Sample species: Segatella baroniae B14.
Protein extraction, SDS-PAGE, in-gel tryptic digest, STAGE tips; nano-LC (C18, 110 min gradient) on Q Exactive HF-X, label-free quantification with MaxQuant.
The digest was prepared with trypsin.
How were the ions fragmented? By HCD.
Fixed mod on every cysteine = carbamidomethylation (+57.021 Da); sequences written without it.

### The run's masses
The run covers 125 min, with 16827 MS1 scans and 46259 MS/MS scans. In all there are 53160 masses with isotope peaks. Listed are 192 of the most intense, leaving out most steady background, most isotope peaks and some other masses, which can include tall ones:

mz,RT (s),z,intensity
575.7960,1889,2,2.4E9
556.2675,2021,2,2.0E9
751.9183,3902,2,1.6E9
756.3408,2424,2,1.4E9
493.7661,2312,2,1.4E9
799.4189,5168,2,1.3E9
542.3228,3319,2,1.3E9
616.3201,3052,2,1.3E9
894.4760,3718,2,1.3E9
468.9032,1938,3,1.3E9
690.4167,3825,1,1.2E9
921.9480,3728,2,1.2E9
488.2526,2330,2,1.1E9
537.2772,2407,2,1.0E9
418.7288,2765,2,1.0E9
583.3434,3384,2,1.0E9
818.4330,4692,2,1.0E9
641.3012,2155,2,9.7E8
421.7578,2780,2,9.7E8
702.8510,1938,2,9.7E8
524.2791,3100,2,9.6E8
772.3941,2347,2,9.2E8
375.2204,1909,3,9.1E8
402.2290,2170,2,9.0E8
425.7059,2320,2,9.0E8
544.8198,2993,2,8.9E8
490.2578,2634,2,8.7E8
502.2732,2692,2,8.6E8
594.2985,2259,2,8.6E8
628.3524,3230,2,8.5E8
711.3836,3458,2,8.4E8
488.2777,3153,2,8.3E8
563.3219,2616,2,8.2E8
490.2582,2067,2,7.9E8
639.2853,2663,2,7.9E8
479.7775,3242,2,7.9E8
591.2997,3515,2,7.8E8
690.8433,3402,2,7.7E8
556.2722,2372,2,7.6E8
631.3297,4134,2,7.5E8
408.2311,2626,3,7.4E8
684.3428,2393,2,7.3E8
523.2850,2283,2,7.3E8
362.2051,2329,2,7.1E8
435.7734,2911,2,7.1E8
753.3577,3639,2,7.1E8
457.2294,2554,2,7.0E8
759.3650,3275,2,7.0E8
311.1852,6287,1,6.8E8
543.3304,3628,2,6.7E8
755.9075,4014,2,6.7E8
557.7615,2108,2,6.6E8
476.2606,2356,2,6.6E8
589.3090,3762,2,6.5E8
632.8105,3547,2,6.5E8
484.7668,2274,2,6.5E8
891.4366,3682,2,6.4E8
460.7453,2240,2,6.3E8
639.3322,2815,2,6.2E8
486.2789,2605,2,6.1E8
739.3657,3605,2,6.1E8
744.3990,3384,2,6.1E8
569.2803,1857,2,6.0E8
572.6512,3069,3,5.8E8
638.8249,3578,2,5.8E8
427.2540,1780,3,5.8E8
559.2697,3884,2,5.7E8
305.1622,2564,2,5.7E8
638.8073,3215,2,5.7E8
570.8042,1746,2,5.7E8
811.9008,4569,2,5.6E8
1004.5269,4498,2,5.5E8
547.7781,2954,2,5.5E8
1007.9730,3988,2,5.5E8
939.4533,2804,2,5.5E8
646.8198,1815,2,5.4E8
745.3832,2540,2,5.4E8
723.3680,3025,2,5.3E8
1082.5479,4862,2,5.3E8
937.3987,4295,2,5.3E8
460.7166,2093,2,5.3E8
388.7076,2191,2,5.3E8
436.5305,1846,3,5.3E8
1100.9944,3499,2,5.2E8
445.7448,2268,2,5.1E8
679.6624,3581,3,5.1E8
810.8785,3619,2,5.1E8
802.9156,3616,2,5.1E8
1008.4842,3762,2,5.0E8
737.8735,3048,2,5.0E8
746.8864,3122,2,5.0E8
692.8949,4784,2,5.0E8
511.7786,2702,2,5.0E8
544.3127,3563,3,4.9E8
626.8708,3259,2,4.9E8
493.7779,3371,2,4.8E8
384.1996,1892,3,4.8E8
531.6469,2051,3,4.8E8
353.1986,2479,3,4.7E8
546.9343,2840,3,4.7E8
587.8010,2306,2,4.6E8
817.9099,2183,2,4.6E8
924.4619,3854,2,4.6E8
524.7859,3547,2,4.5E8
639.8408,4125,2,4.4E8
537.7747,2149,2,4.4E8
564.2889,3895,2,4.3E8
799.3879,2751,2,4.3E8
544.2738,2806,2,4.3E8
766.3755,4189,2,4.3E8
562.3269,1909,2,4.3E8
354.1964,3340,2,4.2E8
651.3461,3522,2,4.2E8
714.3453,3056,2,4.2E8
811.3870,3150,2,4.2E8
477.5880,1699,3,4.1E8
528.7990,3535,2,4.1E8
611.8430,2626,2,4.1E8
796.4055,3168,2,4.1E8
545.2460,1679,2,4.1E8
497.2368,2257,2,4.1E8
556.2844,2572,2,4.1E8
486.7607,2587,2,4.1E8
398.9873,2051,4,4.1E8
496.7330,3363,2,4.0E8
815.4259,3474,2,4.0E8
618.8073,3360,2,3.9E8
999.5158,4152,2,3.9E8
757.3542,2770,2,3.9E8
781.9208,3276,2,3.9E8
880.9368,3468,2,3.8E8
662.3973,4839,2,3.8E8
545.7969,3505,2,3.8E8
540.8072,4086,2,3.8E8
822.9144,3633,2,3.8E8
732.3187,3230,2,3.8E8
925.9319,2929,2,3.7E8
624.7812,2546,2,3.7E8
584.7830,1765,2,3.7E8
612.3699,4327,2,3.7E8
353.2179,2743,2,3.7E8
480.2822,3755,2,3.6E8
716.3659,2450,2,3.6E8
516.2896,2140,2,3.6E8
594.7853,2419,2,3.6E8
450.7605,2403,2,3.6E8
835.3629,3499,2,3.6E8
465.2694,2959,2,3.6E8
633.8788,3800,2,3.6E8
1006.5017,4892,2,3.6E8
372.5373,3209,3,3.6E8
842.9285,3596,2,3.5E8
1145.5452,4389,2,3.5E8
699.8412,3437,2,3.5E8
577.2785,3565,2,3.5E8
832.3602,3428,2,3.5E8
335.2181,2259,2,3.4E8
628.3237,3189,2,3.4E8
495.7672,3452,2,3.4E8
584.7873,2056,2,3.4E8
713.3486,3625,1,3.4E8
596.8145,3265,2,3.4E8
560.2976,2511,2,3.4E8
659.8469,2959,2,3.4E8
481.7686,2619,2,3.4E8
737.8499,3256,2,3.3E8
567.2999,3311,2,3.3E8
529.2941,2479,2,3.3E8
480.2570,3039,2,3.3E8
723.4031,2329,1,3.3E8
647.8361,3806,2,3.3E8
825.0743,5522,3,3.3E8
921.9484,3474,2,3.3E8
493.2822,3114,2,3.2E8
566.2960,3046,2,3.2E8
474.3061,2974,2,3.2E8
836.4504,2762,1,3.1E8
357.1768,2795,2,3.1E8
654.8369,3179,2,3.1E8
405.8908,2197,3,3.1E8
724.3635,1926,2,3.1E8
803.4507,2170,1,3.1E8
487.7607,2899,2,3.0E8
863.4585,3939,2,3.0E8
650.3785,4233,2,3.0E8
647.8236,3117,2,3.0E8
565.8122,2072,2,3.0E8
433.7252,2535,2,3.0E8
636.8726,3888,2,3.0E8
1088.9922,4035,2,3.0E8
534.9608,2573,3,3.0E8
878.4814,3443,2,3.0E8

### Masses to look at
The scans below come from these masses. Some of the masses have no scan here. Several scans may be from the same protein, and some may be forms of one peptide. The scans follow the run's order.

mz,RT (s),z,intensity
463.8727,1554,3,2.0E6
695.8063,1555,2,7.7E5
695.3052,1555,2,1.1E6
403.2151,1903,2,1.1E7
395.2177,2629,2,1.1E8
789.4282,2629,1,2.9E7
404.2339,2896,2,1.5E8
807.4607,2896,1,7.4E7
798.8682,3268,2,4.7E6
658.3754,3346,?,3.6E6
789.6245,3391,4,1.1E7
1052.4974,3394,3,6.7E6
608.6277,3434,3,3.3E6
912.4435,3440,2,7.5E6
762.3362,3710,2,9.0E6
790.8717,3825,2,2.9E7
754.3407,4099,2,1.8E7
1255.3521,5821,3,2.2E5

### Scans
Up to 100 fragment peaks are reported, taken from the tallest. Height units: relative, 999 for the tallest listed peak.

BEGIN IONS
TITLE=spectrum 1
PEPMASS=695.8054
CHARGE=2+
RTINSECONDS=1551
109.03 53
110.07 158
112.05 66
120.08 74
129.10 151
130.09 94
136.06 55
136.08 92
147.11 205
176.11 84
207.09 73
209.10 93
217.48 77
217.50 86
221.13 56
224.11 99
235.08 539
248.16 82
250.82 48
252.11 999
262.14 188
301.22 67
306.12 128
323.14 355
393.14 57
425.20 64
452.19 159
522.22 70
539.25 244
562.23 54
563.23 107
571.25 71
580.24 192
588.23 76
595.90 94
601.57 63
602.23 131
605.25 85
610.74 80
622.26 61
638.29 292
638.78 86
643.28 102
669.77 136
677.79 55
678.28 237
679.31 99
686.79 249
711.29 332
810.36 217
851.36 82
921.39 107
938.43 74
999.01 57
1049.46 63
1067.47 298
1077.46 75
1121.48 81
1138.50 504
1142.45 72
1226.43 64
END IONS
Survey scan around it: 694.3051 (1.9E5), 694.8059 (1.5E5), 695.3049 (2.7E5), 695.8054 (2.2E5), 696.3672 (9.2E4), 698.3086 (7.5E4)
Suggested sequence: NHAEQVGDNYDK picked at isotope +1, almost certain, 99%
Protein: Chaperonin GroEL (groL, D8DZI6, Segatella baroniae)
Peak annotations: 252.11 is b2; 235.08 is b2-NH3; 1138.50 is y10; 323.14 is b3; 711.29 is y6; 1067.47 is y9; 638.29 is y11^2; 686.79 is precursor-NH3^2; 539.25 is y4; 810.36 is y7; 147.11 is y1; 580.24 is b5; 262.14 is y2; 452.19 is b4; 110.07 is Imm-H; 129.10 is y1-H2O; 306.12 is b3-NH3; 563.23 is b5-NH3; 921.39 is y8-NH3; 679.31 is b6; 224.11 is a2; 130.09 is y1-NH3; 209.10 is int. HA; 136.08 is Imm-Y; 851.36 is b8; 1121.48 is y10-NH3; 938.43 is y8; 522.22 is y4-NH3; 425.20 is y3; 1049.46 is y9-H2O; 622.26 is b11^2; 393.14 is int. DNY; 562.23 is b5-H2O

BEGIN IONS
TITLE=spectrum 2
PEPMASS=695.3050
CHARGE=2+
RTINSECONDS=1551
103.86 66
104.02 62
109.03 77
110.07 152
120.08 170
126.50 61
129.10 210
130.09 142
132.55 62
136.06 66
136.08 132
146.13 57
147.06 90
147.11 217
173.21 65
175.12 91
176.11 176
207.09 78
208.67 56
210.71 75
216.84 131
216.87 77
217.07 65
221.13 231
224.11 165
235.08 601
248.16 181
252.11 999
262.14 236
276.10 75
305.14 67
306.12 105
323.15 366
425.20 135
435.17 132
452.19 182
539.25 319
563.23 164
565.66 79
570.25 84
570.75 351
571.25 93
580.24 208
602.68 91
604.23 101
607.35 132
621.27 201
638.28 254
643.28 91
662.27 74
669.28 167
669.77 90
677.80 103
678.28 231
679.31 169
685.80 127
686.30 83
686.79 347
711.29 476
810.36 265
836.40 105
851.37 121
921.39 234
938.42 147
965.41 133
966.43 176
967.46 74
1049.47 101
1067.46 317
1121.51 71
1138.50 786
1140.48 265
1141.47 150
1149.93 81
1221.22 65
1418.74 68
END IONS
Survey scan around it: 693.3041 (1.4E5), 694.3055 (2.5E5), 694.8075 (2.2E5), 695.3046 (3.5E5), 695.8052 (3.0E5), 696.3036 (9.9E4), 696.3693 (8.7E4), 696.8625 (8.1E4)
Suggested sequence: NHAEQVGDNYDK, almost certain, 99%
Protein: Chaperonin GroEL (groL, D8DZI6, Segatella baroniae)
Peak annotations: 252.11 is b2; 1138.50 is y10; 235.08 is b2-NH3; 711.29 is y6; 323.15 is b3; 686.79 is precursor-NH3^2; 539.25 is y4; 1067.46 is y9; 810.36 is y7; 638.28 is y11^2; 262.14 is y2; 921.39 is y8-NH3; 147.11 is y1; 129.10 is y1-H2O; 580.24 is b5; 452.19 is b4; 679.31 is b6; 224.11 is a2; 563.23 is b5-NH3; 110.07 is Imm-H; 938.42 is y8; 130.09 is y1-NH3; 425.20 is y3; 965.41 is b9; 435.17 is b4-NH3; 136.08 is Imm-Y; 851.37 is b8; 306.12 is b3-NH3; 1049.47 is y9-H2O; 686.30 is precursor-H2O^2; 305.14 is b3-H2O

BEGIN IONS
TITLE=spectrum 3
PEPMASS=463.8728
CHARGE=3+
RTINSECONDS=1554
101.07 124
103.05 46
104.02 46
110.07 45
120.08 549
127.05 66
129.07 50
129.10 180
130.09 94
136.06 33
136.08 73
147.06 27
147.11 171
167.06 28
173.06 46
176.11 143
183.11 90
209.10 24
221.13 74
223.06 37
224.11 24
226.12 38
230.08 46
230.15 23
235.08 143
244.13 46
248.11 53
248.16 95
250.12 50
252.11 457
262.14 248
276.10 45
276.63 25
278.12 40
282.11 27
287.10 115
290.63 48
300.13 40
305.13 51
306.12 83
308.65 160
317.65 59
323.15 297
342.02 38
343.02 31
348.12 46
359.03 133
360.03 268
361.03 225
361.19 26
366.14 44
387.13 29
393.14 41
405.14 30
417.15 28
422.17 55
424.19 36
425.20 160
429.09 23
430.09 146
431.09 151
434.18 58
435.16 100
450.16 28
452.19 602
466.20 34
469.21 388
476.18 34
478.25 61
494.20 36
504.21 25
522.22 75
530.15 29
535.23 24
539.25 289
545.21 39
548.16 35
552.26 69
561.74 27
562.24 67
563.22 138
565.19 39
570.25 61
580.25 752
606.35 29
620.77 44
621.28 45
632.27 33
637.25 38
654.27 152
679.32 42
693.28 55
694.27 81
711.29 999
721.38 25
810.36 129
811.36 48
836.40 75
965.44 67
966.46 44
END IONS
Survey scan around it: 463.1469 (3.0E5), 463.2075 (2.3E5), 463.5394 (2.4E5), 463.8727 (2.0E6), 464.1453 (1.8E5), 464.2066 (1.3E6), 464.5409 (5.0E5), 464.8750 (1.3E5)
Same neutral mass as scan 2, in a different charge state and at about the same time. Recurring here: scan 2's b5, b6, y1, y2, y3, y4, y6 and y7.
Suggested sequence: NHAEQVGDNYDK, almost certain, 99%
Protein: Chaperonin GroEL (groL, D8DZI6, Segatella baroniae)
Peak annotations: 711.29 is y6; 580.25 is b5; 452.19 is b4; 252.11 is b2; 323.15 is b3; 539.25 is y4; 262.14 is y2; 129.10 is y1-H2O; 147.11 is y1; 425.20 is y3; 654.27 is y5; 235.08 is b2-NH3; 563.22 is b5-NH3; 810.36 is y7; 101.07 is Imm-Q; 287.10 is int. GDN; 435.16 is b4-NH3; 130.09 is y1-NH3; 306.12 is b3-NH3; 694.27 is y6-NH3; 522.22 is y4-NH3; 136.08 is Imm-Y; 552.26 is a5; 562.24 is b5-H2O; 434.18 is b4-H2O; 693.28 is y6-H2O; 305.13 is b3-H2O; 250.12 is int. NY-CO; 290.63 is b5^2; 173.06 is int. GD; 244.13 is y2-H2O; 230.08 is int. DN; 110.07 is Imm-H; 679.32 is b6; 393.14 is int. DNY; 278.12 is int. NY; 637.25 is y5-NH3; 424.19 is a4; 466.20 is int. HAEQ; 450.16 is int. GDNY; 282.11 is b5-NH3^2; 224.11 is a2; 209.10 is int. HA

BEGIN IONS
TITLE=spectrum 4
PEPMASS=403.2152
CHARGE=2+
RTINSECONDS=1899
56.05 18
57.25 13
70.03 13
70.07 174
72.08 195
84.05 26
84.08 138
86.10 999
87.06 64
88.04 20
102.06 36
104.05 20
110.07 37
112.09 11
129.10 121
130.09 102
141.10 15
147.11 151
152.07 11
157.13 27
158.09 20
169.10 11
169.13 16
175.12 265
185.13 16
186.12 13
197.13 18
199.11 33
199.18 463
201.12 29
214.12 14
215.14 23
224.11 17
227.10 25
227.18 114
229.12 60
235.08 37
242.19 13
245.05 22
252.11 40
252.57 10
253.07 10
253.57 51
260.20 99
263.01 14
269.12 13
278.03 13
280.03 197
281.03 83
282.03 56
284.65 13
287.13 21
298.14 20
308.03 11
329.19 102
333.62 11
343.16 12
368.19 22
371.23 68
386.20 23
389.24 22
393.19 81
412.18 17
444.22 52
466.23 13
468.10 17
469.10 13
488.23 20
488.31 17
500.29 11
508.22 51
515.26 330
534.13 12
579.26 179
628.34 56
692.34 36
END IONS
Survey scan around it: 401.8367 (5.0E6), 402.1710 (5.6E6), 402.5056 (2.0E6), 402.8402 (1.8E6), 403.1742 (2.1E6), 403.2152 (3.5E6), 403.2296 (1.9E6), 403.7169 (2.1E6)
Suggested sequence: LLADAM(ox)R, almost certain, 99%
Protein: Chaperonin GroEL (groL, D8DZI6, Segatella baroniae)
Peak annotations: 86.10 is Imm-L/I; 199.18 is a2; 515.26 is y5-CH4SO; 175.12 is y1; 579.26 is y5; 227.18 is b2; 329.19 is y3-CH4SO; 393.19 is y3; 628.34 is y6-CH4SO; 444.22 is y4-CH4SO; 508.22 is y4; 692.34 is y6; 157.13 is int. LA-CO; 88.04 is Imm-D; 104.05 is Imm-M; 158.09 is y1-NH3; 185.13 is int. LA; 112.09 is Imm-R-NH3

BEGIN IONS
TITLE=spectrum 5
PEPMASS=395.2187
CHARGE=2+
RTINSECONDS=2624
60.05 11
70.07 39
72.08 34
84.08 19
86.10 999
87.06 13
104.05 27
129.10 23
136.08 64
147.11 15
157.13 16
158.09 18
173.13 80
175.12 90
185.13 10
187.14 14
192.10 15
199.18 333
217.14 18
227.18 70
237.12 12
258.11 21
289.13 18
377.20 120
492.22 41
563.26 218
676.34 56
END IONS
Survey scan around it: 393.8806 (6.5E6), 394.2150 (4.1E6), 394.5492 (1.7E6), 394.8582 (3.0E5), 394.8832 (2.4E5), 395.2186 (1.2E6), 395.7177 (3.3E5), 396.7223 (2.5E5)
Against scan 4, the neutral mass is about 15.99 Da lighter. The peaks in common include scan 4's b2 and y1. Shifted by that mass: that scan's y3 to 377.20, y4 to 492.22, y5 to 563.26, y6 to 676.34.
Suggested sequence: LLADAMR, almost certain, 99%
Protein: Chaperonin GroEL (groL, D8DZI6, Segatella baroniae)
Peak annotations: 86.10 is Imm-L/I; 199.18 is a2; 563.26 is y5; 377.20 is y3; 175.12 is y1; 227.18 is b2; 676.34 is y6; 492.22 is y4; 104.05 is Imm-M; 258.11 is int. ADA; 289.13 is y2-NH3; 158.09 is y1-NH3; 157.13 is int. LA-CO; 185.13 is int. LA

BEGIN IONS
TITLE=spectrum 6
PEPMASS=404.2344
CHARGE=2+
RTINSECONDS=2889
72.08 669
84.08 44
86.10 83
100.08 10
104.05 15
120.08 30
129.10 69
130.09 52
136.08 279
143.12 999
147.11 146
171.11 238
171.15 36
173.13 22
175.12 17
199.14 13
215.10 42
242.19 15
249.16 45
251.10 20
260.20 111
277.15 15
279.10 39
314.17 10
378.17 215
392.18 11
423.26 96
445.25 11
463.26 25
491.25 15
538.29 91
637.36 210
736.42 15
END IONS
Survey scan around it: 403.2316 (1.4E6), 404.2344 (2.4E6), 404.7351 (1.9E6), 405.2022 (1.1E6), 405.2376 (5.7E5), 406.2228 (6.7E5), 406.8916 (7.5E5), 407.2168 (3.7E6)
Suggested sequence: AVVDYIK, almost certain, 99%
Protein: Chaperonin GroEL (groL, D8DZI6, Segatella baroniae)
Peak annotations: 143.12 is a2; 72.08 is Imm-V; 136.08 is Imm-Y; 171.11 is b2; 378.17 is int. VDY; 637.36 is y5; 147.11 is y1; 260.20 is y2; 423.26 is y3; 538.29 is y4; 86.10 is Imm-L/I; 129.10 is y1-H2O; 130.09 is y1-NH3; 249.16 is int. YI-CO; 84.08 is Imm-K-NH3; 215.10 is int. VD; 279.10 is int. DY; 171.15 is int. VV-CO; 251.10 is int. DY-CO; 491.25 is int. VDYI; 242.19 is a3; 736.42 is y6; 277.15 is int. YI; 199.14 is int. VV; 392.18 is int. DYI; 314.17 is int. VVD

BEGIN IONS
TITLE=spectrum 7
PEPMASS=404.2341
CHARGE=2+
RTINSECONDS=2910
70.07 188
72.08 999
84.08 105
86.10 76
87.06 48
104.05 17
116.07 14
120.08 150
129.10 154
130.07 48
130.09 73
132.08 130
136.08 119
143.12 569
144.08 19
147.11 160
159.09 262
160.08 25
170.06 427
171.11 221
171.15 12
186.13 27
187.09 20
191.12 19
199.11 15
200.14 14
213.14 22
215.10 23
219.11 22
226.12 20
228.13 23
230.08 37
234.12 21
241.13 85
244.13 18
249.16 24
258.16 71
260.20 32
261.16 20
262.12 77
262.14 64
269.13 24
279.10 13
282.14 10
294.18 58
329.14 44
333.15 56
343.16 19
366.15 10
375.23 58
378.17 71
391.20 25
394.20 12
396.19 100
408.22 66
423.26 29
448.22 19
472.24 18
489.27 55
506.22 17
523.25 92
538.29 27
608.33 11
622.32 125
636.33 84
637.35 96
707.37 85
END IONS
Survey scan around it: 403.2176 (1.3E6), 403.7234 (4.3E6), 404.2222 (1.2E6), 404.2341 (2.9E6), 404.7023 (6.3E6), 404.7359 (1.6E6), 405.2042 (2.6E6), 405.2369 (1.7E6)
The same precursor as scan 6 and at about the same time. Recurring here: that scan's b2, y1, y2, y3, y4 and y5.
Suggested sequence: AVVDYIK, almost certain, 98%
Protein: Chaperonin GroEL (groL, D8DZI6, Segatella baroniae)
Peak annotations: 72.08 is Imm-V; 143.12 is a2; 171.11 is b2; 147.11 is y1; 129.10 is y1-H2O; 136.08 is Imm-Y; 84.08 is Imm-K-NH3; 637.35 is y5; 86.10 is Imm-L/I; 130.09 is y1-NH3; 378.17 is int. VDY; 260.20 is y2; 423.26 is y3; 538.29 is y4; 215.10 is int. VD; 279.10 is int. DY

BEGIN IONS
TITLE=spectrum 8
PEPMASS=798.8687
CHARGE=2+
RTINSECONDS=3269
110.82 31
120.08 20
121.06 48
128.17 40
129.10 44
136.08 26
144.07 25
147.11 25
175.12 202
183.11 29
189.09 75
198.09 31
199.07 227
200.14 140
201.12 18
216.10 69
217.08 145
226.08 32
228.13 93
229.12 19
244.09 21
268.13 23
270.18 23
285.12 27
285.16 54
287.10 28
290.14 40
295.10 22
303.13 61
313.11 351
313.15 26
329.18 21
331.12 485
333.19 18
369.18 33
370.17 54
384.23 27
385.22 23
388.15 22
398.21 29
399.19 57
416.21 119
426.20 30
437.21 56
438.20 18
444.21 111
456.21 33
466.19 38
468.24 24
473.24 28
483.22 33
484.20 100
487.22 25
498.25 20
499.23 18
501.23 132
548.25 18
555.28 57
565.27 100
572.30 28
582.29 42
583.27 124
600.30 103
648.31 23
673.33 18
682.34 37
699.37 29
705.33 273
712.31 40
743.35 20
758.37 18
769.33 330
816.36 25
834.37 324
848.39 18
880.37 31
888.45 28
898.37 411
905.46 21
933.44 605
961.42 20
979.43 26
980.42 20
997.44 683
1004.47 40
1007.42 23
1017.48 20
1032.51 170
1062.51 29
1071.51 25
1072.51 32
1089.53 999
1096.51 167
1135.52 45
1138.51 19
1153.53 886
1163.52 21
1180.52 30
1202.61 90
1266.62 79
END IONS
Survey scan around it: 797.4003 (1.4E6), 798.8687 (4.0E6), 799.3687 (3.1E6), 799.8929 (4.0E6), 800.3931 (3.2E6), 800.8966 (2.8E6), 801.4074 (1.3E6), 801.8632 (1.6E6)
Suggested sequence: DTNIGVVEGM(ox)QFDR, almost certain, 99%
Protein: Chaperonin GroEL (groL, D8DZI6, Segatella baroniae)
Peak annotations: 1089.53 is y10-CH4SO; 1153.53 is y10; 997.44 is y8; 933.44 is y8-CH4SO; 331.12 is b3; 898.37 is y7; 313.11 is b3-H2O; 769.33 is y6; 834.37 is y7-CH4SO; 705.33 is y6-CH4SO; 199.07 is b2-H2O; 175.12 is y1; 1032.51 is y9-CH4SO; 1096.51 is y9; 217.08 is b2; 200.14 is int. NI-CO; 501.23 is b5; 583.27 is b6-NH3; 416.21 is a4; 444.21 is b4; 600.30 is b6; 484.20 is b5-NH3; 565.27 is y4; 228.13 is int. NI; 1202.61 is y11-CH4SO; 1266.62 is y11; 189.09 is a2; 216.10 is int. TN; 303.13 is a3; 437.21 is y3; 285.16 is int. NIG; 1135.52 is y10-H2O; 582.29 is b6-H2O; 712.31 is y5; 290.14 is y2; 682.34 is b7-NH3; 483.22 is b5-H2O; 880.37 is y7-H2O; 198.09 is int. TN-H2O; 426.20 is b4-H2O; 699.37 is b7; 473.24 is a5; 572.30 is a6; 384.23 is int. NIGV; 979.43 is y8-H2O; 648.31 is y5-CH4SO; 270.18 is int. IGV; 329.18 is int. TNI; 980.42 is y8-NH3; 120.08 is Imm-F; 229.12 is int. VE; 548.25 is y4-NH3; 201.12 is int. VE-CO

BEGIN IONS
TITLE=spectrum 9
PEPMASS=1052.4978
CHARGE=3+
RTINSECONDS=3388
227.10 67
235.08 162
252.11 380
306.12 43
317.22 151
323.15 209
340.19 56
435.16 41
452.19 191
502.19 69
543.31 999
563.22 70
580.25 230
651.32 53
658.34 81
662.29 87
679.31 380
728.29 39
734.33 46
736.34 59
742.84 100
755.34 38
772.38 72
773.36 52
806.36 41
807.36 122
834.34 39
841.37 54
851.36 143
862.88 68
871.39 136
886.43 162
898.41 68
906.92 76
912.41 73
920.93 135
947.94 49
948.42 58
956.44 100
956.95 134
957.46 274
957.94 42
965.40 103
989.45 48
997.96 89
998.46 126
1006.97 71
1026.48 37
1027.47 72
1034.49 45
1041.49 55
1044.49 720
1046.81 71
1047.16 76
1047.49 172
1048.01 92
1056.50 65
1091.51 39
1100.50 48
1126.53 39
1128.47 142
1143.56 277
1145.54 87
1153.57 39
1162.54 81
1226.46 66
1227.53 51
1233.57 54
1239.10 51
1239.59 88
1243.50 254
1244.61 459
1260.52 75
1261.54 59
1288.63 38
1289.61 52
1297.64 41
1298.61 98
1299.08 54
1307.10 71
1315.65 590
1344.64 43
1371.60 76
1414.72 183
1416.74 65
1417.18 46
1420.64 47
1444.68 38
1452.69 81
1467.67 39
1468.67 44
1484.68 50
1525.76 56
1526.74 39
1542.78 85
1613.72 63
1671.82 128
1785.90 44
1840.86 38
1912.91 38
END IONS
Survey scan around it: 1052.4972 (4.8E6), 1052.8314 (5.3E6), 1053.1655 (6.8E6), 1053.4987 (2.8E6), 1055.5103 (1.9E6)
Compared with scan 3, the neutral mass is about 1765.88 Da heavier. The peaks in common include scan 3's b2, b3, b4, b5 and b6.
Suggested sequence: NHAEQVGDNYDKIEQVATVSANNDPEIGK, almost certain, 99%
Protein: Chaperonin GroEL (groL, D8DZI6, Segatella baroniae)
Peak annotations: 543.31 is y5; 1044.49 is y10; 1315.65 is y13; 1244.61 is y12; 252.11 is b2; 679.31 is b6; 1143.56 is y11; 957.46 is y9; 1243.50 is b11; 580.25 is b5; 323.15 is b3; 452.19 is b4; 1414.72 is y14; 1047.49 is b19-H2O^2; 886.43 is y8; 235.08 is b2-NH3; 317.22 is y3; 851.36 is b8; 1128.47 is b10; 871.39 is b15^2; 920.93 is b16^2; 956.95 is b17^2 13C; 1671.82 is y16; 998.46 is b18-NH3^2; 807.36 is b14^2; 965.40 is b9; 956.44 is b17^2; 742.84 is b13^2; 997.96 is b18-H2O^2; 1239.59 is y23^2 13C; 662.29 is b6-NH3; 1542.78 is y15; 658.34 is y6; 1452.69 is y27^2; 1371.60 is b12; 912.41 is b16-NH3^2; 1027.47 is y10-NH3; 772.38 is y7; 1006.97 is b18^2; 1046.81 is precursor-NH3^3; 1307.10 is b24^2; 563.22 is b5-NH3; 862.88 is b15-NH3^2; 227.10 is int. PE; 1226.46 is b11-NH3; 1056.50 is b19^2; 1613.72 is b14; 736.34 is b7; 1525.76 is y15-NH3; 340.19 is int. PEI; 651.32 is a6; 1239.10 is y23^2; 1484.68 is b13; 947.94 is b17-NH3^2; 1417.18 is y26^2; 734.33 is b13-NH3^2; 306.12 is b3-NH3; 435.16 is b4-NH3; 1297.64 is y13-H2O; 1126.53 is y11-NH3; 1091.51 is b20-NH3^2; 834.34 is b8-NH3; 1288.63 is y24^2; 1026.48 is y10-H2O

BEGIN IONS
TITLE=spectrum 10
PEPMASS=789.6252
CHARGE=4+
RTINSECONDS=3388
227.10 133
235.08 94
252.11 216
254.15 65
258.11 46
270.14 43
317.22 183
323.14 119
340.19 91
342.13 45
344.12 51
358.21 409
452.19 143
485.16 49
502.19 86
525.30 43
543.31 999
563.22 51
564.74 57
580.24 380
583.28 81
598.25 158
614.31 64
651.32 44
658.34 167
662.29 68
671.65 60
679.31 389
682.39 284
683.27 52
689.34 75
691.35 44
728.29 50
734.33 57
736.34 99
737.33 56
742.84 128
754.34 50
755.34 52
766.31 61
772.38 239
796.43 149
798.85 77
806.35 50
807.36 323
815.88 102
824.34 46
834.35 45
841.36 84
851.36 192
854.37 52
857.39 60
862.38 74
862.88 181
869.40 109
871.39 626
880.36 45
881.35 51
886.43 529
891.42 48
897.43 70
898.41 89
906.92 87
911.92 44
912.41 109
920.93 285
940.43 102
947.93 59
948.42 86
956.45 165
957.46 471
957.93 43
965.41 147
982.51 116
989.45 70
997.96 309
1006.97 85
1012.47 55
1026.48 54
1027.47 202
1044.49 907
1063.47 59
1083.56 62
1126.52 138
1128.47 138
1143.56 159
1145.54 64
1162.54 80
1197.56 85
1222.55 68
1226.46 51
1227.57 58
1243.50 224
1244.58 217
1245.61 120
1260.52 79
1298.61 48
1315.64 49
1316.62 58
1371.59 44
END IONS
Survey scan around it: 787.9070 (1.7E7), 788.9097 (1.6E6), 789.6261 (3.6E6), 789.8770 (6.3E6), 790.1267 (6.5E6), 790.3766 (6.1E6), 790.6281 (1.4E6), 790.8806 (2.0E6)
Same neutral mass as scan 9, in a different charge state and at about the same time. The peaks in common include scan 9's y5, y6, y7, y8, y9, y10, y11 and y13.
Suggested sequence: NHAEQVGDNYDKIEQVATVSANNDPEIGK, almost certain, 99%
Protein: Chaperonin GroEL (groL, D8DZI6, Segatella baroniae)
Peak annotations: 543.31 is y5; 1044.49 is y10; 871.39 is b15^2; 886.43 is y8; 957.46 is y9; 679.31 is b6; 580.24 is b5; 807.36 is b14^2; 997.96 is b18-H2O^2; 920.93 is b16^2; 772.38 is y7; 1243.50 is b11; 252.11 is b2; 1027.47 is y10-NH3; 851.36 is b8; 317.22 is y3; 862.88 is b15-NH3^2; 658.34 is y6; 956.45 is b17^2; 1143.56 is y11; 965.41 is b9; 452.19 is b4; 1128.47 is b10; 227.10 is int. PE; 742.84 is b13^2; 323.14 is b3; 912.41 is b16-NH3^2; 869.40 is y8-NH3; 940.43 is y9-NH3; 736.34 is b7; 235.08 is b2-NH3; 1006.97 is b18^2; 798.85 is b14-NH3^2; 862.38 is b15-H2O^2; 662.29 is b6-NH3; 671.65 is b18^3; 947.93 is b17-NH3^2; 564.74 is b10^2; 734.33 is b13-NH3^2; 1026.48 is y10-H2O; 563.22 is b5-NH3; 1226.46 is b11-NH3; 344.12 is int. NND; 1315.64 is y13; 1298.61 is y13-NH3; 258.11 is int. EQ; 342.13 is int. DPE; 651.32 is a6; 911.92 is b16-H2O^2; 1371.59 is b12; 525.30 is y5-H2O

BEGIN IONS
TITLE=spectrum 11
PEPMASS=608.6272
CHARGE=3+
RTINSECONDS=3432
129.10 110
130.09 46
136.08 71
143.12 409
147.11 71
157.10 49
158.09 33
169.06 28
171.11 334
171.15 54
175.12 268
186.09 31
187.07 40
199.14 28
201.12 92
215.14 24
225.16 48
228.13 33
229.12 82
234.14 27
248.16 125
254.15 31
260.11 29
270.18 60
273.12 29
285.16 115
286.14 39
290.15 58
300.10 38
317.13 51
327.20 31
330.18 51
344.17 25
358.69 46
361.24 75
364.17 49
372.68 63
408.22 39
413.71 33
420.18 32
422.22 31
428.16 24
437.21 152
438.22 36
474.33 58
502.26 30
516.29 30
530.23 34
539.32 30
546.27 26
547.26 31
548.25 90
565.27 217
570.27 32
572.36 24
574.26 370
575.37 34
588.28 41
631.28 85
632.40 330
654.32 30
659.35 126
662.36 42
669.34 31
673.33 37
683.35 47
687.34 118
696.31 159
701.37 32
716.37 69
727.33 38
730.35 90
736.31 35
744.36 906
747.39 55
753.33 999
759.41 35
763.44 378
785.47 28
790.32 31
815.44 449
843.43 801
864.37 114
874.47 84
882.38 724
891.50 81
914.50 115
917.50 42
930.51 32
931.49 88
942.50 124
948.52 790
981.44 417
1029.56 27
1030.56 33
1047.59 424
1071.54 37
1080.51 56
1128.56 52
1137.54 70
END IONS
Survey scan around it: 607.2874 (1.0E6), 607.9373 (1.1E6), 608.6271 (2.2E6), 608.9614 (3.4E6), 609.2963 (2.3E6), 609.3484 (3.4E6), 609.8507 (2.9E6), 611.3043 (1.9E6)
Compared with scan 8, the neutral mass is about 227.14 Da heavier. Recurring here: scan 8's y1, y2 and y4.
Suggested sequence: SRDTNIGVVEGMQFDR, almost certain, 99%
Protein: Chaperonin GroEL (groL, D8DZI6, Segatella baroniae)
Peak annotations: 753.33 is y6; 744.36 is b7; 843.43 is b8; 882.38 is y7; 815.44 is a8; 981.44 is y8; 574.26 is b5; 175.12 is y1; 565.27 is y4; 696.31 is y5; 659.35 is a6; 942.50 is b9; 687.34 is b6; 914.50 is a9; 285.16 is int. NIG; 864.37 is y7-H2O; 129.10 is int. GV-CO; 201.12 is int. VE-CO; 548.25 is y4-NH3; 229.12 is int. VE; 1137.54 is y10; 716.37 is a7; 372.68 is b7^2; 290.15 is y2; 1080.51 is y9; 171.15 is int. VV-CO; 1128.56 is b11; 317.13 is int. GMQ; 364.17 is b7-NH3^2; 157.10 is int. GV; 187.07 is int. EG; 286.14 is int. VEG; 727.33 is b7-NH3; 1071.54 is b10; 736.31 is y6-NH3; 413.71 is b8-NH3^2; 228.13 is int. NI; 158.09 is y1-NH3; 669.34 is b6-H2O; 547.26 is y4-H2O; 422.22 is b8^2; 260.11 is int. MQ; 273.12 is y2-NH3; 169.06 is int. EG-H2O; 199.14 is int. VV; 546.27 is a5; 344.17 is b6^2
Apparently also in the isolation window: AVVGQMGTLITK, 2+, precursor 609.35. Ions: 147.11 is y1; 171.11 is b2; 248.16 is y2; 270.18 is b3; 327.20 is b4; 361.24 is y3; 474.33 is y4; 575.37 is y5; 632.40 is y6; 763.44 is y7; 891.50 is y8; 948.52 is y9; 1047.59 is y10

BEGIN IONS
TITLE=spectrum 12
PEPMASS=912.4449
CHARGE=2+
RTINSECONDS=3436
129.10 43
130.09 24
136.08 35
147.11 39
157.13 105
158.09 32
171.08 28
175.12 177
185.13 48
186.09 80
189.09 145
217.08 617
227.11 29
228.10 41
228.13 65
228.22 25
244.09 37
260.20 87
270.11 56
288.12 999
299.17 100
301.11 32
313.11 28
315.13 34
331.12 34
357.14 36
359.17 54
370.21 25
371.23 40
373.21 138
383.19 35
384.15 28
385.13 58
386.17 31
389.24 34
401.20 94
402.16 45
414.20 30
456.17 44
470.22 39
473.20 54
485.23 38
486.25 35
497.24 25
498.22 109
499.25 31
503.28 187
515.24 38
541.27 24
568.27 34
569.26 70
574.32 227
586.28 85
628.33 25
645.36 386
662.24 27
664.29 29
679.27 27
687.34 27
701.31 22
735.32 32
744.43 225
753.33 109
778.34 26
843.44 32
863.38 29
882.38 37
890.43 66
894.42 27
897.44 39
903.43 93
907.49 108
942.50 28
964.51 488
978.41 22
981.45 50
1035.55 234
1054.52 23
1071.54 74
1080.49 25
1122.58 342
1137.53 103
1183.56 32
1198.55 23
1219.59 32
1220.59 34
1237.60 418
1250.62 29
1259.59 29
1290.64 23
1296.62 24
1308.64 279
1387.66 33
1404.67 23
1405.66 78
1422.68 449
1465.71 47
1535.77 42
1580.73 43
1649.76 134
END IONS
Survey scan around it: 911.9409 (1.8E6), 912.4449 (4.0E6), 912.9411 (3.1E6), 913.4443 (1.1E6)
Suggested sequence: SEAINADSAGYVAANELK picked at isotope +1, highly likely, 90%
Peak annotations: 288.12 is b3; 217.08 is b2; 964.51 is y9; 1422.68 is y14; 1237.60 is y12; 645.36 is y6; 1122.58 is y11; 1308.64 is y13; 1035.55 is y10; 574.32 is y5; 744.43 is y7; 503.28 is y4; 189.09 is a2; 373.21 is a4; 498.22 is b5-NH3; 907.49 is y8; 157.13 is int. AI-CO; 299.17 is int. AIN; 401.20 is b4; 903.43 is precursor-NH3^2; 260.20 is y2; 586.28 is b6; 186.09 is int. NA; 1405.66 is y14-NH3; 569.26 is b6-NH3; 228.13 is int. IN; 270.11 is b3-H2O; 185.13 is int. AI; 129.10 is y1-H2O; 1535.77 is y15; 371.23 is y3-H2O; 147.11 is y1; 515.24 is b5; 244.09 is int. NE; 383.19 is b4-H2O; 136.08 is Imm-Y; 486.25 is y4-NH3; 331.12 is int. DSAG; 568.27 is b6-H2O; 389.24 is y3; 1220.59 is y12-NH3; 315.13 is int. ANE; 158.09 is int. NA-CO; 1219.59 is y12-H2O; 301.11 is int. NAD; 386.17 is int. AANE; 414.20 is int. INAD; 628.33 is y6-NH3; 497.24 is b5-H2O; 370.21 is int. AINA; 130.09 is y1-NH3; 1290.64 is y13-H2O; 1404.67 is y14-H2O; 701.31 is b7

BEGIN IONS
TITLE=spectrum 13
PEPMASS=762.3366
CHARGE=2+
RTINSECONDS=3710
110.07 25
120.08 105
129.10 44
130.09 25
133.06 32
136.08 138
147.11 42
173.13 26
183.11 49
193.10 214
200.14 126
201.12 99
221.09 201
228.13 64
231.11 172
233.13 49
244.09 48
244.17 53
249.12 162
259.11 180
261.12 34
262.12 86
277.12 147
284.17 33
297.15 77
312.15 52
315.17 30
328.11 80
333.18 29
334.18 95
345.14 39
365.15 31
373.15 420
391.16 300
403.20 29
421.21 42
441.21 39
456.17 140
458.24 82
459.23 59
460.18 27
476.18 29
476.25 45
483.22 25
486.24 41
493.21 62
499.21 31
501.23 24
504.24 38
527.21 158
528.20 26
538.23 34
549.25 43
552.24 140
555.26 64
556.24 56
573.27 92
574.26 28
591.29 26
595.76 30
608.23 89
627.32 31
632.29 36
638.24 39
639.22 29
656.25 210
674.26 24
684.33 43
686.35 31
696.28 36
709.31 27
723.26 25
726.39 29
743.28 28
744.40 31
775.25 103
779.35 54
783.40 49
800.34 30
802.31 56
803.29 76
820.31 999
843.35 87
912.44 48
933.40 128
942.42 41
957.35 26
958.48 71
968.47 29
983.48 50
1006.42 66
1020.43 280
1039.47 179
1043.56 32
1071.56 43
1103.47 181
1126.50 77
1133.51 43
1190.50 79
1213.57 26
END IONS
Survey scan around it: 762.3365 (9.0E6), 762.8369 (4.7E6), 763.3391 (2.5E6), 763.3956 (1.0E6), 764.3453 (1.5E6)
Suggested sequence: GYLSPYFM(ox)TDADK, almost certain, 99%
Protein: Chaperonin GroEL (groL, D8DZI6, Segatella baroniae)
Peak annotations: 193.10 is a2; 221.09 is b2; 1103.47 is y9; 1039.47 is y9-CH4SO; 552.24 is y9^2; 136.08 is Imm-Y; 120.08 is Imm-F; 334.18 is b3; 843.35 is y7; 1190.50 is y10; 1126.50 is y10-CH4SO; 1006.42 is y8; 779.35 is y7-CH4SO; 129.10 is y1-H2O; 549.25 is y5; 147.11 is y1; 421.21 is b4; 942.42 is y8-CH4SO; 632.29 is y6-CH4SO; 696.28 is y6; 315.17 is y3-H2O; 595.76 is y10^2; 403.20 is b4-H2O; 333.18 is y3; 130.09 is y1-NH3
Apparently also in the isolation window: DQQVRPSFITEAEVEAEAHK, 3+, precursor 762.04. Ions: 244.09 is b2; 284.17 is y2; 627.32 is b5; 684.33 is y6; 783.40 is y7; 912.44 is y8; 983.48 is y9; 1071.56 is b9; 1213.57 is y11

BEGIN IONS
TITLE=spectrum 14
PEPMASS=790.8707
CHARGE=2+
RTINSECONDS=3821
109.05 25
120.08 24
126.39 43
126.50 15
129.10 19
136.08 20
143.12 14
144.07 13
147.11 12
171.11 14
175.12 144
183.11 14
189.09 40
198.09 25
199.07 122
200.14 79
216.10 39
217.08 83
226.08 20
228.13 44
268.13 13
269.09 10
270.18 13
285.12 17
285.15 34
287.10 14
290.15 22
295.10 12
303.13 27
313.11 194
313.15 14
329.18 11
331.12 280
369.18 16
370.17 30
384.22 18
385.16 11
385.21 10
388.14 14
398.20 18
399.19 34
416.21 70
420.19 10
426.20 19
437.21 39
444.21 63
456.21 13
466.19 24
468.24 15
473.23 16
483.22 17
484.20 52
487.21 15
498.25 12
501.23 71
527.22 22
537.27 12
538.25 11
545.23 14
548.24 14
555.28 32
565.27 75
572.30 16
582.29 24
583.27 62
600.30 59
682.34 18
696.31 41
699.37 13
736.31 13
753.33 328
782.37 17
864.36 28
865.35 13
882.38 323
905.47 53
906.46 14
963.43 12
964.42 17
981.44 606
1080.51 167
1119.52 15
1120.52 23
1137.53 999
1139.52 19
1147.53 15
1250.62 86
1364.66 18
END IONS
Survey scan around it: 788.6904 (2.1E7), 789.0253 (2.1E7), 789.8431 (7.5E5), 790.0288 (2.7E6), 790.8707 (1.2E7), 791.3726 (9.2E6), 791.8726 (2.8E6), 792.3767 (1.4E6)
Against scan 8, the neutral mass is about 16.00 Da lighter. The peaks in common include scan 8's b4, b5, b6, b7, y1, y2, y3 and y4. Shifted by that mass: scan 8's y5 to 696.31, y6 to 753.33, y7 to 882.38, y8 to 981.44, y9 to 1080.51.
Suggested sequence: DTNIGVVEGMQFDR, almost certain, 99%
Protein: Chaperonin GroEL (groL, D8DZI6, Segatella baroniae)
Peak annotations: 1137.53 is y10; 981.44 is y8; 753.33 is y6; 882.38 is y7; 331.12 is b3; 313.11 is b3-H2O; 1080.51 is y9; 175.12 is y1; 199.07 is b2-H2O; 1250.62 is y11; 217.08 is b2; 200.14 is int. NI-CO; 565.27 is y4; 501.23 is b5; 416.21 is a4; 444.21 is b4; 583.27 is b6-NH3; 600.30 is b6; 484.20 is b5-NH3; 228.13 is int. NI; 696.31 is y5; 189.09 is a2; 216.10 is int. TN; 437.21 is y3; 285.15 is int. NIG; 864.36 is y7-H2O; 303.13 is a3; 198.09 is int. TN-H2O; 120.08 is Imm-F; 582.29 is b6-H2O; 1120.52 is y10-NH3; 290.15 is y2; 426.20 is b4-H2O; 1364.66 is y12; 682.34 is b7-NH3; 384.22 is int. NIGV; 964.42 is y8-NH3; 483.22 is b5-H2O; 572.30 is a6; 473.23 is a5; 1119.52 is y10-H2O; 143.12 is int. IG-CO; 548.24 is y4-NH3; 171.11 is int. IG; 736.31 is y6-NH3; 270.18 is int. IGV; 865.35 is y7-NH3; 699.37 is b7; 963.43 is y8-H2O; 329.18 is int. TNI; 420.19 is y3-NH3

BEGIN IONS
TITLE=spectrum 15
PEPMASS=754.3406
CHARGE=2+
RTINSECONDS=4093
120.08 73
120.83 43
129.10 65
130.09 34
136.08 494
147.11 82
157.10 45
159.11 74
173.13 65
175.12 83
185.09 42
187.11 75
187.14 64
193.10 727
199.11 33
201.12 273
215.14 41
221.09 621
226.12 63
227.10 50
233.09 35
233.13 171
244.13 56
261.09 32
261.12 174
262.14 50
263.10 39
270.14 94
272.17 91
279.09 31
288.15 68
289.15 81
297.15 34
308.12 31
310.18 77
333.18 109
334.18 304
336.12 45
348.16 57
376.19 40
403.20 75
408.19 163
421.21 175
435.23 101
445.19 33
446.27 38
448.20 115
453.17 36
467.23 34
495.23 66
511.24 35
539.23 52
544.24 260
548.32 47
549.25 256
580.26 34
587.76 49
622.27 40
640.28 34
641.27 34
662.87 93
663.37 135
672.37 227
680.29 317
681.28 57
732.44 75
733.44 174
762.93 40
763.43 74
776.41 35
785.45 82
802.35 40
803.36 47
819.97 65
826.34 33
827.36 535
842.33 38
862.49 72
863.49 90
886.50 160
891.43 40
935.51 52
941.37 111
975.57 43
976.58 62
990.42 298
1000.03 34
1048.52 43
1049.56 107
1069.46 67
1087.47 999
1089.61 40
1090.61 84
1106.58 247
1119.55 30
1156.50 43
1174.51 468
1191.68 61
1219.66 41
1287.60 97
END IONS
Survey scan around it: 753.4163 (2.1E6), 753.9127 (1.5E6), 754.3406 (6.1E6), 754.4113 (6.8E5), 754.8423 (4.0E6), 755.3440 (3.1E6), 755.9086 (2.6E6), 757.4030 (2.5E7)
Relative to scan 13, the neutral mass is about 15.99 Da lighter. Recurring here: that scan's b2, b3, b4, y1, y3 and y5. Moved by the same mass, divided by the ion's charge: scan 13's y6 to 680.29, y7 to 827.36, y8 to 990.42, y9 to 1087.47, y9^2 to 544.24.
Suggested sequence: GYLSPYFMTDADK, almost certain, 99%
Protein: Chaperonin GroEL (groL, D8DZI6, Segatella baroniae)
Peak annotations: 1087.47 is y9; 193.10 is a2; 221.09 is b2; 827.36 is y7; 136.08 is Imm-Y; 1174.51 is y10; 680.29 is y6; 334.18 is b3; 990.42 is y8; 201.12 is int. LS; 544.24 is y9^2; 549.25 is y5; 421.21 is b4; 261.12 is int. PY; 233.13 is int. PY-CO; 408.19 is int. PYF; 448.20 is y4; 333.18 is y3; 1287.60 is y11; 147.11 is y1; 403.20 is b4-H2O; 120.08 is Imm-F; 1069.46 is y9-H2O; 173.13 is int. LS-CO; 129.10 is y1-H2O; 348.16 is int. SPY; 244.13 is y2-H2O; 539.23 is int. PYFM; 262.14 is y2; 587.76 is y10^2; 157.10 is int. SP-CO; 1156.50 is y10-H2O; 185.09 is int. SP; 233.09 is int. MT; 640.28 is int. PYFMT; 130.09 is y1-NH3

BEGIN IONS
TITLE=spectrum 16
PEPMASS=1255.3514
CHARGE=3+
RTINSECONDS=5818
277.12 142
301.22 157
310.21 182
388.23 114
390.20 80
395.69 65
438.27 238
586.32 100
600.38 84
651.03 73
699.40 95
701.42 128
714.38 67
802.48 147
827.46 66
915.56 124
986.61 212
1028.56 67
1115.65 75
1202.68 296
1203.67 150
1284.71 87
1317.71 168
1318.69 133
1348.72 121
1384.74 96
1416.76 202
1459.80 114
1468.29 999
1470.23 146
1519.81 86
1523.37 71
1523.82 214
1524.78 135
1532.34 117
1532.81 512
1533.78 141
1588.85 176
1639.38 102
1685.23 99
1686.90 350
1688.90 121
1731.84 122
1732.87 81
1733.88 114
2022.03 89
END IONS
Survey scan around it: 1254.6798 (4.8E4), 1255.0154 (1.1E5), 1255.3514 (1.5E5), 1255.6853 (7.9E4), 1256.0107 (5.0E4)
Suggested sequence: EFLPVLQPAAESGRPLLVIAEDVDSEALTTLVVNR picked at isotope +2, highly likely, 90%
Protein: Chaperonin GroEL (groL, D8DZI6, Segatella baroniae)
Peak annotations: 1468.29 is y28^2; 1686.90 is y32^2; 1202.68 is y11; 438.27 is int. PVLQ; 1523.82 is y29-NH3^2; 986.61 is y9; 1416.76 is y13; 310.21 is int. LPV; 1588.85 is y30^2; 1317.71 is y12; 1203.67 is y22-NH3^2; 802.48 is y7; 277.12 is b2; 701.42 is y6; 915.56 is y8; 1348.72 is y25^2; 1688.90 is b16-NH3; 1532.34 is y29^2; 1459.80 is y28-NH3^2; 388.23 is y3; 586.32 is b5; 699.40 is b6; 600.38 is y5; 390.20 is b3; 1115.65 is y10; 827.46 is b7

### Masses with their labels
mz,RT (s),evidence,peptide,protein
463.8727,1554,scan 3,NHAEQVGDNYDK,groL
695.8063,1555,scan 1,NHAEQVGDNYDK picked at isotope +1,groL
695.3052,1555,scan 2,NHAEQVGDNYDK,groL
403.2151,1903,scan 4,LLADAM(ox)R,groL
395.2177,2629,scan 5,LLADAMR,groL
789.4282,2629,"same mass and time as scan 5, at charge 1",LLADAMR,groL
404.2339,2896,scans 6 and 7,AVVDYIK,groL
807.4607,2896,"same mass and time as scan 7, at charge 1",AVVDYIK,groL
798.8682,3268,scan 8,DTNIGVVEGM(ox)QFDR,groL
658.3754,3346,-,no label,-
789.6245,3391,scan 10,NHAEQVGDNYDKIEQVATVSANNDPEIGK,groL
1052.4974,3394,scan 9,NHAEQVGDNYDKIEQVATVSANNDPEIGK,groL
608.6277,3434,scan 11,SRDTNIGVVEGMQFDR,groL
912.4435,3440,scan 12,SEAINADSAGYVAANELK picked at isotope +1,-
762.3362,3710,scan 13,GYLSPYFM(ox)TDADK,groL
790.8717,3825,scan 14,DTNIGVVEGMQFDR,groL
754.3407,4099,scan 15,GYLSPYFMTDADK,groL
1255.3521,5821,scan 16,EFLPVLQPAAESGRPLLVIAEDVDSEALTTLVVNR picked at isotope +2,groL

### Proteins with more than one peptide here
- Scans 1, 2, 3, 4, 5, 6, 7, 8, 9, 10, 11, 13, 14, 15 and 16: 8 peptides of Chaperonin GroEL (groL, D8DZI6, Segatella baroniae). These scans cover residues 125-167, 182-210 and 232-266 of its 540 residues.